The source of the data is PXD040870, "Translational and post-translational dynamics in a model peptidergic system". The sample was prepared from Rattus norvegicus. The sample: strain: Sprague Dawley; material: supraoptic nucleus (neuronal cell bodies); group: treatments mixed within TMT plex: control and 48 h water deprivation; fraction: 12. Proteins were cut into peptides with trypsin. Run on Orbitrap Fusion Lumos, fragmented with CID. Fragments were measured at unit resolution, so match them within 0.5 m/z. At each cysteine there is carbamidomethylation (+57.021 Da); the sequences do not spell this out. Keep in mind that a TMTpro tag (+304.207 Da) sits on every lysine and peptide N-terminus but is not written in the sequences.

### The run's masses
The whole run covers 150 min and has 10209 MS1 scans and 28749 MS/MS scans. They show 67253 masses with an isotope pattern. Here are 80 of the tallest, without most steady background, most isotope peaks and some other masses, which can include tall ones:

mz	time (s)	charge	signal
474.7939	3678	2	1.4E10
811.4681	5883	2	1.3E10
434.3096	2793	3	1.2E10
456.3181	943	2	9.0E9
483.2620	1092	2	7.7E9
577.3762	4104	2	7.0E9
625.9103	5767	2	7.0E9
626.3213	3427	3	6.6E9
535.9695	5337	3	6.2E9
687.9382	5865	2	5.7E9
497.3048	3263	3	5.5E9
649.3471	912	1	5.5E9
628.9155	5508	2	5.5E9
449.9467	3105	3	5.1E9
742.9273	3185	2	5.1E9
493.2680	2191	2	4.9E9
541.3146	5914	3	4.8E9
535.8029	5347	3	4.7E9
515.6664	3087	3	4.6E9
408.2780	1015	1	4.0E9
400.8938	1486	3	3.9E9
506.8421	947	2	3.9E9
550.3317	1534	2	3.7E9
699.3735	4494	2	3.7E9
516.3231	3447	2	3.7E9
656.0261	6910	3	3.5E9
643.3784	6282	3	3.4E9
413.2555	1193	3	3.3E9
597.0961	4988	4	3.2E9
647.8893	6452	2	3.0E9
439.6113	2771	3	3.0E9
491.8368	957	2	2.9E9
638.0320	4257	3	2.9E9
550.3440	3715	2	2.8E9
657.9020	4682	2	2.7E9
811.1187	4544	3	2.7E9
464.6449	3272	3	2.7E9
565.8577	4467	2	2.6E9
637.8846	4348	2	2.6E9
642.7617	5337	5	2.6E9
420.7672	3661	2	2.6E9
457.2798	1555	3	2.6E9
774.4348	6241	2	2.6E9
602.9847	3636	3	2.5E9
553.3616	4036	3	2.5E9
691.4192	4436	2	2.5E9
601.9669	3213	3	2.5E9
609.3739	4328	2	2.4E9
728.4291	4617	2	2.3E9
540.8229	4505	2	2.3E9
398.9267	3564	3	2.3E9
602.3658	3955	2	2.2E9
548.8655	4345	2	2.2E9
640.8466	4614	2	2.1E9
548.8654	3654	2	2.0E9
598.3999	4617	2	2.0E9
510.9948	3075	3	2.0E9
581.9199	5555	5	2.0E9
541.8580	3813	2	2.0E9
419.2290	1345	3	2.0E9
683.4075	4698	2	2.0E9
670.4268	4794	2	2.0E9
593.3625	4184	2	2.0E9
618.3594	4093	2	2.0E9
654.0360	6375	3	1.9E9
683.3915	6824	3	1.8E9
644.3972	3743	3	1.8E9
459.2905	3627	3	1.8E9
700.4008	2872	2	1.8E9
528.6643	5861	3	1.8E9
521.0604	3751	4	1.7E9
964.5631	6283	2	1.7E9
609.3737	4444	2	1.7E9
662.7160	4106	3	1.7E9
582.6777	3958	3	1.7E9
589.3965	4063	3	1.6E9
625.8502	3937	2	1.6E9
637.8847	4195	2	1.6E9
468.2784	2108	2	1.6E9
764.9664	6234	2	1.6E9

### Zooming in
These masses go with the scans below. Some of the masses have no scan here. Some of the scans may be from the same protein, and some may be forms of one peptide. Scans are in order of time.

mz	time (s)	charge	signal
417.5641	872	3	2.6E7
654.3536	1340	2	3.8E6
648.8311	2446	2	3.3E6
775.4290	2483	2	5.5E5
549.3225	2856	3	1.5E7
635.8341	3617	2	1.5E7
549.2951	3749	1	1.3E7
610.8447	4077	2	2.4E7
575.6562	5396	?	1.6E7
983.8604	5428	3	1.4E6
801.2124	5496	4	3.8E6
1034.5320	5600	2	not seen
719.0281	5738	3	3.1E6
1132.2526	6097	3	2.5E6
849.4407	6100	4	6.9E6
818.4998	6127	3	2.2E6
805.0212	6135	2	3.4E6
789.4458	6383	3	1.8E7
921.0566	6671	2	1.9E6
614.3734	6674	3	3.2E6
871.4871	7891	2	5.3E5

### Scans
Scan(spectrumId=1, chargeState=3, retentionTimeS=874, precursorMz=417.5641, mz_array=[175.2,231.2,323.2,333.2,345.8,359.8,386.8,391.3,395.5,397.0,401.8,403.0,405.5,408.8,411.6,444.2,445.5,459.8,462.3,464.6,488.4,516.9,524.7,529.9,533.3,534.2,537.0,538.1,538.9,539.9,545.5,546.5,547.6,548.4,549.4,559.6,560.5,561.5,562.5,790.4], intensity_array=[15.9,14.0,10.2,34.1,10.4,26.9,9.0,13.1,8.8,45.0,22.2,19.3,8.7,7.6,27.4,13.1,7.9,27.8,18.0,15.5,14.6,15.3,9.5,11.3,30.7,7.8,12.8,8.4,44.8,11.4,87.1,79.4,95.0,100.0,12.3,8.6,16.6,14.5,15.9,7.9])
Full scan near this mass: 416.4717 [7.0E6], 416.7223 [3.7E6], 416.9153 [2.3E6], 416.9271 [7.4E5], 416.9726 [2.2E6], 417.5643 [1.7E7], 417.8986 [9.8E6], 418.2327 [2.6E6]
Likeliest peptide: RQEAEGTR (99%)
Protein: Amphiphysin (Amph, O08838)
Labelled peaks: 538.9 -> b7²⁺; 333.2 -> y3; 533.3 -> y5; 459.8 -> b5²⁺; 359.8 -> b3²⁺; 462.3 -> y4; 175.2 -> y1; 488.4 -> b6²⁺; 231.2 -> b1²⁺; 529.9 -> b7-H2O²⁺; 395.5 -> b4²⁺; 790.4 -> y7; 534.2 -> y5 13C

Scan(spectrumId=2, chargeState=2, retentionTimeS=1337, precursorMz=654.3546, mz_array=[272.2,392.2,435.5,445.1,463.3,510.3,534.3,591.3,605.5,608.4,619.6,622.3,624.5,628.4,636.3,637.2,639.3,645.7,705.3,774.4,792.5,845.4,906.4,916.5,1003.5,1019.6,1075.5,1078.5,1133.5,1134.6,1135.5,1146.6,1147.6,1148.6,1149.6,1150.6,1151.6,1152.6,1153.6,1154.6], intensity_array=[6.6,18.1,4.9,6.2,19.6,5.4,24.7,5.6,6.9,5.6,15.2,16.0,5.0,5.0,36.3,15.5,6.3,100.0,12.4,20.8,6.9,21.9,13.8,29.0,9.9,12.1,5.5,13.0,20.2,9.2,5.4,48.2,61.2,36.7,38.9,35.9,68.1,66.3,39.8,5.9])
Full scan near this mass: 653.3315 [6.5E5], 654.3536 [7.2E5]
Likeliest peptide: SAAGNSNLNR (99%)
Protein: PDZ domain containing 4 (Pdzd4, D3ZLI9)
Labelled peaks: 645.7 -> precursor-H2O²⁺; 916.5 -> y9; 534.3 -> b3; 845.4 -> y8; 774.4 -> y7; 1133.5 -> b9; 463.3 -> b2; 392.2 -> b1; 906.4 -> b7; 705.3 -> b5; 1019.6 -> b8; 1134.6 -> b9 13C; 792.5 -> b6; 272.2 -> y2-NH3; 445.1 -> b2-H2O; 591.3 -> b4

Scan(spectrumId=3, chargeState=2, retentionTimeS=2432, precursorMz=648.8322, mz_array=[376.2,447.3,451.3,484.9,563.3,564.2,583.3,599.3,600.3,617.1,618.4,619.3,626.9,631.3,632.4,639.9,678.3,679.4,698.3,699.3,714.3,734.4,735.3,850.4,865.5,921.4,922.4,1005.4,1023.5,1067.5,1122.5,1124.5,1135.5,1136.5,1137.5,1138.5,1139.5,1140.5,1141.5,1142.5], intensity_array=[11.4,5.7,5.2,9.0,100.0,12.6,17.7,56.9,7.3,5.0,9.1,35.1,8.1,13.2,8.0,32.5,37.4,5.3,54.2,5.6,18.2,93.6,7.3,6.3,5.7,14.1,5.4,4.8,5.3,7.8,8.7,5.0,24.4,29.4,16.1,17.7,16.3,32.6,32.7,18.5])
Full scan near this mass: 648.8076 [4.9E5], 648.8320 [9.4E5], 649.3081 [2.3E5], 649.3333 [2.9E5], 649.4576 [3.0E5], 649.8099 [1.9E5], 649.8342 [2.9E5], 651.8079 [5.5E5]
Likeliest peptide: AAGDDMGTVR (99%)
Protein: non-specific serine/threonine protein kinase (Stk4, A0A8I5Y708)
Labelled peaks: 563.3 -> y5; 734.4 -> b5; 678.3 -> y6; 619.3 -> b4; 639.9 -> precursor-H2O²⁺; 921.4 -> y9; 564.2 -> y5 13C; 376.2 -> b1; 1122.5 -> b9; 735.3 -> b5 13C; 850.4 -> y8; 447.3 -> b2; 865.5 -> b6; 922.4 -> b7; 1023.5 -> b8; 679.4 -> y6 13C; 1005.4 -> b8-H2O

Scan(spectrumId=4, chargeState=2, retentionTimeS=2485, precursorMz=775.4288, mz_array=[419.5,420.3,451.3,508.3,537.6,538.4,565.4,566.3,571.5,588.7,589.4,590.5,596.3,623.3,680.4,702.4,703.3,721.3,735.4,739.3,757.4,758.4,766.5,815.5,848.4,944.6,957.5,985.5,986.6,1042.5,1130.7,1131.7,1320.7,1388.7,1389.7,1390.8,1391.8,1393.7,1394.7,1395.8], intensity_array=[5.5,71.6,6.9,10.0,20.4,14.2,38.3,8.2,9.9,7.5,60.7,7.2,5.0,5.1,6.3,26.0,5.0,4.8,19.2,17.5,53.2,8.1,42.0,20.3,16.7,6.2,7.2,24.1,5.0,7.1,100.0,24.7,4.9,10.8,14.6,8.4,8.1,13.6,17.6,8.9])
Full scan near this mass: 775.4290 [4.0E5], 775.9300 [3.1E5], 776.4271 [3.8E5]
Likeliest peptide: N[+0.9840]GEELHGGK (95%)
Protein: Vacuolar protein sorting-associated protein 35 (Vps35, A0A8I6AI89)
Labelled peaks: 1130.7 -> y8; 420.3 -> b1; 589.4 -> b3-NH3; 766.5 -> precursor-H2O²⁺; 565.4 -> y3; 702.4 -> y4; 1131.7 -> y8 13C; 985.5 -> b6; 537.6 -> y7²⁺; 815.5 -> y5; 735.4 -> b4; 848.4 -> b5; 508.3 -> y2; 566.3 -> y3 13C; 957.5 -> a6; 590.5 -> b3-NH3 13C; 1042.5 -> b7; 451.3 -> y1; 944.6 -> y6; 703.3 -> y4 13C; 986.6 -> b6 13C

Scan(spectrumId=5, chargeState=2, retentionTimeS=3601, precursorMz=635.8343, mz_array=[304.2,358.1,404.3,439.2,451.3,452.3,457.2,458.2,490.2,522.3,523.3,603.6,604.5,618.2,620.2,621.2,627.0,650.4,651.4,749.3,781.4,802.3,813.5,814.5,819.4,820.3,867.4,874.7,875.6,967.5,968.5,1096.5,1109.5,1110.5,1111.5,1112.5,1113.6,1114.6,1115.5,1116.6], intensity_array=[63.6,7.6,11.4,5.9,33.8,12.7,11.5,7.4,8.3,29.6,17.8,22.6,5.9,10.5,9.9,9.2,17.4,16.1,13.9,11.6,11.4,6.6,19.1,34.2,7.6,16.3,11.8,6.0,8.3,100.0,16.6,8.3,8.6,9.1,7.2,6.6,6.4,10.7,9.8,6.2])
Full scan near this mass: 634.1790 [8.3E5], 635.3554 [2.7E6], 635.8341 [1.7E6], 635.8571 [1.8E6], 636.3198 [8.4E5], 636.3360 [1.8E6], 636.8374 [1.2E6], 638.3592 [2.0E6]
Likeliest peptide: VFTEADER (90%)
Protein: Phospholipase A-2-activating protein (Plaa, P54319)
Labelled peaks: 967.5 -> b6; 304.2 -> y2; 627.0 -> precursor-H2O²⁺; 968.5 -> b6 13C; 867.4 -> y7; 404.3 -> b1; 781.4 -> b4; 490.2 -> y4; 1096.5 -> b7

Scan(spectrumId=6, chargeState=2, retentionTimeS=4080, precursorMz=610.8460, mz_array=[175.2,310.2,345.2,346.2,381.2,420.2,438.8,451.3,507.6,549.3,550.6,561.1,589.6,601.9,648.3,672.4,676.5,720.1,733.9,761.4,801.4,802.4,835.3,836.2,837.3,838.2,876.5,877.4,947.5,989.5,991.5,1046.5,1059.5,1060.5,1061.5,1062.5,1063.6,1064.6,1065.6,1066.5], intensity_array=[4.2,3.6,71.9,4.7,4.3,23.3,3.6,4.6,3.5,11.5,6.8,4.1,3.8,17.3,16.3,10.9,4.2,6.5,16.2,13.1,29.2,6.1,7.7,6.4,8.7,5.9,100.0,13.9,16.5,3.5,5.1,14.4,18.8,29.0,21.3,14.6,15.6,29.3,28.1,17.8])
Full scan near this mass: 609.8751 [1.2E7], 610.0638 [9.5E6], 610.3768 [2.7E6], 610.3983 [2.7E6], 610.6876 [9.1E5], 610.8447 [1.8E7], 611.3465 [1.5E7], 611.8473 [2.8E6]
Likeliest peptide: DEVIDAVR (99%)
Protein: Collagen alpha-1(XIV) chain (Col14a1, A6HRH1)
Labelled peaks: 876.5 -> b5; 345.2 -> y3; 801.4 -> y7; 420.2 -> b1; 601.9 -> precursor-H2O²⁺; 947.5 -> b6; 648.3 -> b3; 1046.5 -> b7; 877.4 -> b5 13C; 761.4 -> b4; 549.3 -> b2; 672.4 -> y6; 802.4 -> y7 13C; 175.2 -> y1

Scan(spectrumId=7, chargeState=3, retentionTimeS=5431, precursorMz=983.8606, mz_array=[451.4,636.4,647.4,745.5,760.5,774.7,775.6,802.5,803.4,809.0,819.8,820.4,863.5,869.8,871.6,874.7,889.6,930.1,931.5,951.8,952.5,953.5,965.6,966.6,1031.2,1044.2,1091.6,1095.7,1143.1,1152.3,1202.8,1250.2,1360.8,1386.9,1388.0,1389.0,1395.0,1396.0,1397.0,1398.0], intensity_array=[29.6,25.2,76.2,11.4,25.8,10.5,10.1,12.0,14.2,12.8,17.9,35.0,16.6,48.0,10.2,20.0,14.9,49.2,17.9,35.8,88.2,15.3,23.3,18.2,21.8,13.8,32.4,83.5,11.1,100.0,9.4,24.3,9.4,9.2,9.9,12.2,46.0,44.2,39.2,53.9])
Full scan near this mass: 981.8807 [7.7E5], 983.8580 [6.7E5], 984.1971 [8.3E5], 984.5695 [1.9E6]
Likeliest peptide: GEAATELDLEREENAQELPVK (99%)
Protein: STE20-like serine/threonine-protein kinase (Slk, O08815)
Labelled peaks: 1152.3 -> b18²⁺; 1095.7 -> b17²⁺; 647.4 -> y3; 930.1 -> y13²⁺; 820.4 -> y19³⁺; 1091.6 -> b8; 451.4 -> y1; 760.5 -> y4; 1250.2 -> b20²⁺; 1031.2 -> b16²⁺; 874.7 -> b13²⁺; 931.5 -> b14²⁺; 863.5 -> b6; 889.6 -> y5; 1044.2 -> y15²⁺; 809.0 -> y11²⁺; 745.5 -> b11²⁺; 1143.1 -> b18-H2O²⁺; 871.6 -> y5-H2O; 1202.8 -> y8

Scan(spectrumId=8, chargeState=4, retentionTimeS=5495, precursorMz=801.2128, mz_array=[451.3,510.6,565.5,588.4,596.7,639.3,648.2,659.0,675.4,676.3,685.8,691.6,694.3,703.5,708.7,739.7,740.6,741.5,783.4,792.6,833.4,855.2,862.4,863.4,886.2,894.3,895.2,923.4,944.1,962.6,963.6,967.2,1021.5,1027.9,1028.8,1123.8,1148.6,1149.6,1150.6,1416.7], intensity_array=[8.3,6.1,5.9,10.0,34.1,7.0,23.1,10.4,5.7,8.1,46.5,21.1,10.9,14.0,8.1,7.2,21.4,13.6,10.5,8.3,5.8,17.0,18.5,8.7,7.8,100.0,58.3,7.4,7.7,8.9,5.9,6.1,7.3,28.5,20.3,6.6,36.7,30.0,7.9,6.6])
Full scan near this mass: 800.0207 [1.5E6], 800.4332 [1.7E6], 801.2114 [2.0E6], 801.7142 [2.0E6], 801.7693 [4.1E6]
Likeliest peptide: GLLSSAEGEPAVPVLSNHRPPQPLK (90%)
Protein: Carbonic anhydrase 1 (Ca1, B0BNN3)
Labelled peaks: 894.3 -> y13²⁺; 685.8 -> y16³⁺; 1148.6 -> b9; 596.7 -> y13³⁺; 1149.6 -> b9 13C; 1027.9 -> y16²⁺; 740.6 -> b19³⁺; 659.0 -> b11²⁺; 588.4 -> b3; 962.6 -> b7; 451.3 -> y1; 708.7 -> b12²⁺; 739.7 -> y10²⁺; 833.4 -> b6; 675.4 -> b4

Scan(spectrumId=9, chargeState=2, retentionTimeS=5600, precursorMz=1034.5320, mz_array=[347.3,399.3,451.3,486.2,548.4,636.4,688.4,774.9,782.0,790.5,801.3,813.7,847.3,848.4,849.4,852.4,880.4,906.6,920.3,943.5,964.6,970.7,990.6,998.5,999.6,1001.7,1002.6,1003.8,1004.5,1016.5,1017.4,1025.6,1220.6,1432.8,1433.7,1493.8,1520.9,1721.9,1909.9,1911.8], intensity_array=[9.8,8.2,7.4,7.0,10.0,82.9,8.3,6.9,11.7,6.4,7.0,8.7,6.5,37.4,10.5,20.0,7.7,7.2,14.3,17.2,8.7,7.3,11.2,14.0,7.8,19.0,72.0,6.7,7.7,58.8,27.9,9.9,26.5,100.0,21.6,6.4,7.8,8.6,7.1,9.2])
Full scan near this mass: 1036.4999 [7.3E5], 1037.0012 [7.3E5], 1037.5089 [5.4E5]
Likeliest peptide: SEDPDQQYLILN[+0.9840]TAR (98%)
Protein: Vacuolar protein sorting-associated protein 35 (Vps35, A0A8I6AI89)
Labelled peaks: 1432.8 -> y12; 636.4 -> b3; 848.4 -> b5; 1220.6 -> y10; 1433.7 -> y12 13C; 849.4 -> b5 13C; 1025.6 -> precursor-H2O²⁺; 347.3 -> y3; 964.6 -> y8; 1721.9 -> b12; 688.4 -> y6; 774.9 -> y13²⁺; 1493.8 -> b10

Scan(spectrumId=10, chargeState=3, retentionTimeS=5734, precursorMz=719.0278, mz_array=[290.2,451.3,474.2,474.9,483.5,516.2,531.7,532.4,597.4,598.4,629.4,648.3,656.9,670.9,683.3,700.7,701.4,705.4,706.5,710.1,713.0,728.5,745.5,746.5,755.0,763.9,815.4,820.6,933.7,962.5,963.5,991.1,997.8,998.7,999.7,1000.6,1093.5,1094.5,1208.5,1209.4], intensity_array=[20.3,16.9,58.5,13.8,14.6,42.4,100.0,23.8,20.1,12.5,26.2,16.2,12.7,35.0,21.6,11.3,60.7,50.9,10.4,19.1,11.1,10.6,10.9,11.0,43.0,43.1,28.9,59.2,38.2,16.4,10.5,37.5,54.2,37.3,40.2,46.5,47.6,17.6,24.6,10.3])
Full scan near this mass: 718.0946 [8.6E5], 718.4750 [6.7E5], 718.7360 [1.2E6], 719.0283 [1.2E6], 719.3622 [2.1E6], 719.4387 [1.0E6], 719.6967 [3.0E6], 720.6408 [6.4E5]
Likeliest peptide: RLEEDDMFSVLPEDR (99%)
Protein: ATP-binding cassette subfamily C member 4 (Abcc4, F1M3J4)
Labelled peaks: 531.7 -> b6²⁺; 820.6 -> b11²⁺; 474.2 -> b5²⁺; 705.4 -> b9-H2O²⁺; 1093.5 -> y9; 763.9 -> b10²⁺; 755.0 -> b10-H2O²⁺; 516.2 -> y4; 933.7 -> b13²⁺; 991.1 -> b14²⁺; 670.9 -> b8²⁺; 815.4 -> y7; 629.4 -> y5; 1208.5 -> y10; 290.2 -> y2; 597.4 -> b7²⁺; 1094.5 -> y9 13C; 962.5 -> y8; 713.0 -> precursor-H2O³⁺; 728.5 -> y6; 963.5 -> y8 13C; 1209.4 -> y10 13C

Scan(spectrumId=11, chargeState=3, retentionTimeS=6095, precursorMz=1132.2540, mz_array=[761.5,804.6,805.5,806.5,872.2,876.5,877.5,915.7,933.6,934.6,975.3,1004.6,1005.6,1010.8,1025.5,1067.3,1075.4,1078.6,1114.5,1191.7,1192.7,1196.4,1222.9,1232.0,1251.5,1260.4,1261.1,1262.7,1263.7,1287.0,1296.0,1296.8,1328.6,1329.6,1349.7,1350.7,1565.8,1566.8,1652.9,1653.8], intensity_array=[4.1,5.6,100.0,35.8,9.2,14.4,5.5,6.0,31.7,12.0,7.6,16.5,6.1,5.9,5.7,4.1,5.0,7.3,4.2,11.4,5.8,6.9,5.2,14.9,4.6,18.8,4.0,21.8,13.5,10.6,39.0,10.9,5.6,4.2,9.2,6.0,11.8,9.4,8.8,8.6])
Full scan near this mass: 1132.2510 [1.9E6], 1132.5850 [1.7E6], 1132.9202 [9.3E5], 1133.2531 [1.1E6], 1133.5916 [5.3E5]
Likeliest peptide: IDVESTELASSESPQAAELEAGAPQEK (90%)
Protein: Amphiphysin (Amph, O08838)
Labelled peaks: 805.5 -> y4; 1296.0 -> b23²⁺; 806.5 -> y4 13C; 933.6 -> y6; 1262.7 -> b9; 1260.4 -> b22²⁺; 1004.6 -> y7; 1232.0 -> b21²⁺; 876.5 -> y5; 1263.7 -> b9 13C; 934.6 -> y6 13C; 1565.8 -> b12; 1191.7 -> b8; 1287.0 -> b23-H2O²⁺; 1566.8 -> b12 13C; 872.2 -> y14²⁺; 1349.7 -> b10; 1652.9 -> b13; 1653.8 -> b13 13C; 975.3 -> b16²⁺; 1078.6 -> b7; 1196.4 -> b20²⁺; 1005.6 -> y7 13C; 1350.7 -> b10 13C; 1010.8 -> b17²⁺; 1192.7 -> b8 13C; 877.5 -> y5 13C; 761.5 -> b4; 1067.3 -> y18²⁺

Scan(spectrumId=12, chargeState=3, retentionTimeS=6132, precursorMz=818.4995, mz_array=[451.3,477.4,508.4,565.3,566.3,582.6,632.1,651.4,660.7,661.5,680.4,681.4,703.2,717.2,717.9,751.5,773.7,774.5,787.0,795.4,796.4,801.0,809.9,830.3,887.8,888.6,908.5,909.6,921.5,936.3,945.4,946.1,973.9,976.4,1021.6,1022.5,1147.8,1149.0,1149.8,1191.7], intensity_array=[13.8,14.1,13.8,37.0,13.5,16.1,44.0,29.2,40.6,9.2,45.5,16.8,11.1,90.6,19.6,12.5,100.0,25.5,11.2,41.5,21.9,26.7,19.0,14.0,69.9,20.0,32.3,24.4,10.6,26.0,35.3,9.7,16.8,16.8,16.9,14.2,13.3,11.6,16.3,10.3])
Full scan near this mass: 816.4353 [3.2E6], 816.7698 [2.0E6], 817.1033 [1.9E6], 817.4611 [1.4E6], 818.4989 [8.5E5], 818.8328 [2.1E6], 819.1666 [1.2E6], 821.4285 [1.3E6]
Likeliest peptide: KSEPLVGIILDN[+0.9840]GGK (99%)
Protein: Collagen alpha-1(XIV) chain (Col14a1, A6HRH1)
Labelled peaks: 773.7 -> b9²⁺; 717.2 -> b8²⁺; 887.8 -> b11²⁺; 680.4 -> y4; 632.1 -> b6²⁺; 795.4 -> y5; 660.7 -> b7²⁺; 565.3 -> y3; 945.4 -> b12²⁺; 908.5 -> y6; 651.4 -> b7-H2O²⁺; 936.3 -> b12-H2O²⁺; 796.4 -> y5 13C; 1021.6 -> y7; 681.4 -> y4 13C; 973.9 -> b13²⁺; 582.6 -> b5²⁺; 477.4 -> b3²⁺; 830.3 -> b10²⁺; 451.3 -> y1; 508.4 -> y2; 566.3 -> y3 13C; 1191.7 -> y9

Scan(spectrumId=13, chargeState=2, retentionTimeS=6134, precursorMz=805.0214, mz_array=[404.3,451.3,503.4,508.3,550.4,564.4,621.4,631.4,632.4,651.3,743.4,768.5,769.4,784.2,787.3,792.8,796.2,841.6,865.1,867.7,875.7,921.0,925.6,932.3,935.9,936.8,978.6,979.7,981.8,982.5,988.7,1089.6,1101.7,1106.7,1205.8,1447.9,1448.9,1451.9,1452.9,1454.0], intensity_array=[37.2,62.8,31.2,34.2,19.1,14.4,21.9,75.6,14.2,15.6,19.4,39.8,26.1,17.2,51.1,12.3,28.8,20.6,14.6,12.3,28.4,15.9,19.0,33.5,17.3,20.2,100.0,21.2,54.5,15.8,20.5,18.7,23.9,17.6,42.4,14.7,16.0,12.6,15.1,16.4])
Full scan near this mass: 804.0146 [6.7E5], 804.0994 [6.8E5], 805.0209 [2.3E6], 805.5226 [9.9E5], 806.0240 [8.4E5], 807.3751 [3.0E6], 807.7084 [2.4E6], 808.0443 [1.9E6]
Likeliest peptide: VVQPIFLGK (99%)
Protein: ATP-binding cassette subfamily C member 4 (Abcc4, F1M3J4)
Labelled peaks: 978.6 -> y6; 631.4 -> b3; 451.3 -> y1; 1205.8 -> y8; 768.5 -> y4; 404.3 -> b1; 508.3 -> y2; 503.4 -> b2; 796.2 -> precursor-H2O²⁺; 1101.7 -> b7; 621.4 -> y3; 979.7 -> y6 13C; 841.6 -> b5; 988.7 -> b6; 1089.6 -> y7-NH3; 1106.7 -> y7; 632.4 -> b3 13C

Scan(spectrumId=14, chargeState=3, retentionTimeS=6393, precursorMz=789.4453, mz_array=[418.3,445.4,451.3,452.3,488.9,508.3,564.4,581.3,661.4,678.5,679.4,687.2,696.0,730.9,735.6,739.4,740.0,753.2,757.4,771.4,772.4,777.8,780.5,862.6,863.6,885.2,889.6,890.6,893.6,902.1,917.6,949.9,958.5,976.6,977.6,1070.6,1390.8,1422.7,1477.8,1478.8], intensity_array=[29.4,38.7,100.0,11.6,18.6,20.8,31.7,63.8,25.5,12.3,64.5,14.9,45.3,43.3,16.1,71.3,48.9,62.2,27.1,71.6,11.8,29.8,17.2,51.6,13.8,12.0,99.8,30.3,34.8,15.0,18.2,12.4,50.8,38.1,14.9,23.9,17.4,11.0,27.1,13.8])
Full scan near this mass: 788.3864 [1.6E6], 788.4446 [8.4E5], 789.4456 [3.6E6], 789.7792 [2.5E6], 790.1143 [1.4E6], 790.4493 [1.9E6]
Likeliest peptide: LYPIAN[+0.9840]GNNQSPIDIK (98%)
Protein: Carbonic anhydrase 1 (Ca1, B0BNN3)
Labelled peaks: 451.3 -> y1; 889.6 -> y5; 739.4 -> b11²⁺; 679.4 -> y3; 581.3 -> b2; 753.2 -> y11²⁺; 862.6 -> b5; 958.5 -> b15²⁺; 696.0 -> b10²⁺; 445.4 -> y5²⁺; 976.6 -> y6; 893.6 -> y14²⁺; 564.4 -> y2; 890.6 -> y5 13C; 418.3 -> b1; 1477.8 -> b11; 661.4 -> y3-H2O; 488.9 -> y6²⁺; 1390.8 -> b10; 902.1 -> b14²⁺; 863.6 -> b5 13C; 1478.8 -> b11 13C; 678.5 -> b3; 452.3 -> y1 13C

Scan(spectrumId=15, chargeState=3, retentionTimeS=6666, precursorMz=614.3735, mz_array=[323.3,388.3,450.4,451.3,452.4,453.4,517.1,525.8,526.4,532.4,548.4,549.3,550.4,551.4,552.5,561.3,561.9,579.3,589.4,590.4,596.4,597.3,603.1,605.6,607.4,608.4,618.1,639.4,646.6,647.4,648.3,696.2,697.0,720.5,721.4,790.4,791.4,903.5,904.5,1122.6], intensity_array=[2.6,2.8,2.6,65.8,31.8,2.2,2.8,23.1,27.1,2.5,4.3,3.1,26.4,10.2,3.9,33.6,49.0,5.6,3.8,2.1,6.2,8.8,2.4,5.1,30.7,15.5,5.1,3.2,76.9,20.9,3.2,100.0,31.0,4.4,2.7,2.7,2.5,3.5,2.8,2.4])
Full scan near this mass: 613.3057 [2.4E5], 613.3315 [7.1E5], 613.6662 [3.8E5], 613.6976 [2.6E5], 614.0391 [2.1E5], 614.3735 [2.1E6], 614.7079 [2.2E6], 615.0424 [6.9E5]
Likeliest peptide: EAGVELFAIGVK (99%)
Protein: Collagen alpha-1(XIV) chain (Col14a1, A6HRH1)
Labelled peaks: 696.2 -> b11²⁺; 646.6 -> b10²⁺; 451.3 -> y1; 561.3 -> b8²⁺; 607.4 -> y3; 526.4 -> y7²⁺; 550.4 -> y2; 525.8 -> b7²⁺; 608.4 -> y3 13C; 551.4 -> y2 13C; 720.5 -> y4; 589.4 -> y3-H2O; 903.5 -> b6; 790.4 -> b5; 721.4 -> y4 13C; 532.4 -> y2-H2O

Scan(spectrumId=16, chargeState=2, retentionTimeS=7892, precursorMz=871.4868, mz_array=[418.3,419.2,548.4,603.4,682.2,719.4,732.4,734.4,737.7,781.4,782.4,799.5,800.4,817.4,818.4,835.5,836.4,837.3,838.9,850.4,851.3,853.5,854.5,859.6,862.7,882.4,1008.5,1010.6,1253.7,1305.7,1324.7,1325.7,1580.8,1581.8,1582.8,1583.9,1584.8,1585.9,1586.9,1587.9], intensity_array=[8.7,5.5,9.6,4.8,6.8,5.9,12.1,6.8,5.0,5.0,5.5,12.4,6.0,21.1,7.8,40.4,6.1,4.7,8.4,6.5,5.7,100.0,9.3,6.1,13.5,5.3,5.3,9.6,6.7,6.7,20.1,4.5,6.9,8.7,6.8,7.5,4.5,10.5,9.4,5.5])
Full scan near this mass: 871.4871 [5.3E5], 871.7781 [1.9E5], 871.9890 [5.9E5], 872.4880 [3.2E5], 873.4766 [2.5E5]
Likeliest peptide: IANMFELSLPFR (99%)
Protein: Dedicator of cytokinesis 7 (Dock7, A0A8I6ACL2)
Labelled peaks: 853.5 -> a5; 1324.7 -> y11; 862.7 -> precursor-H2O²⁺; 732.4 -> y6; 1010.6 -> b6; 418.3 -> b1; 734.4 -> b4; 1305.7 -> b9-H2O; 1253.7 -> y10; 419.2 -> y3; 1008.5 -> y8; 603.4 -> b3; 1325.7 -> y11 13C

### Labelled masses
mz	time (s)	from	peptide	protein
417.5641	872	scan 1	RQEAEGTR	Amph
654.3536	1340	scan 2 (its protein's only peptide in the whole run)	SAAGNSNLNR	Pdzd4 (rests on one peptide)
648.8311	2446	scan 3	AAGDDMGTVR	Stk4
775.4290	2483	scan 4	N[+0.9840]GEELHGGK	Vps35
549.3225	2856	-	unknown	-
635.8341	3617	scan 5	VFTEADER	Plaa
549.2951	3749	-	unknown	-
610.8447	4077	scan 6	DEVIDAVR	Col14a1
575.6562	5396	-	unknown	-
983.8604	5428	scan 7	GEAATELDLEREENAQELPVK	Slk
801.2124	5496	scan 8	GLLSSAEGEPAVPVLSNHRPPQPLK	Ca1
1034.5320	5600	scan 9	SEDPDQQYLILN[+0.9840]TAR	Vps35
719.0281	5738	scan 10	RLEEDDMFSVLPEDR	Abcc4
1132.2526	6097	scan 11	IDVESTELASSESPQAAELEAGAPQEK	Amph
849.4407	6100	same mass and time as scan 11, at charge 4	IDVESTELASSESPQAAELEAGAPQEK	Amph
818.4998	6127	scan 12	KSEPLVGIILDN[+0.9840]GGK	Col14a1
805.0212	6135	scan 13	VVQPIFLGK	Abcc4
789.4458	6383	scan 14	LYPIAN[+0.9840]GNNQSPIDIK	Ca1
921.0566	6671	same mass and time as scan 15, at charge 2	EAGVELFAIGVK	Col14a1
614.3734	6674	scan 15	EAGVELFAIGVK	Col14a1
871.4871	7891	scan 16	IANMFELSLPFR	Dock7

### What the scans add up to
- Scans 1 and 11: 2 peptides of Amphiphysin (Amph, O08838). These scans cover residues 48-55 and 502-528 of its 683 residues.
- Scans 4 and 9: 2 peptides of Vacuolar protein sorting-associated protein 35 (Vps35, A0A8I6AI89). These scans cover residues 500-514 and 686-694 of its 796 residues.
- Scans 6, 12 and 15: 3 peptides of Collagen alpha-1(XIV) chain (Col14a1, A6HRH1). These scans cover residues 220-227, 285-296 and 1310-1324 of its 1794 residues.
- Scans 8 and 14: 2 peptides of Carbonic anhydrase 1 (Ca1, B0BNN3). These scans cover residues 20-35 and 229-253 of its 261 residues.
- Scans 10 and 13: 2 peptides of ATP-binding cassette subfamily C member 4 (Abcc4, F1M3J4). These scans cover residues 38-52 and 107-115 of its 1325 residues.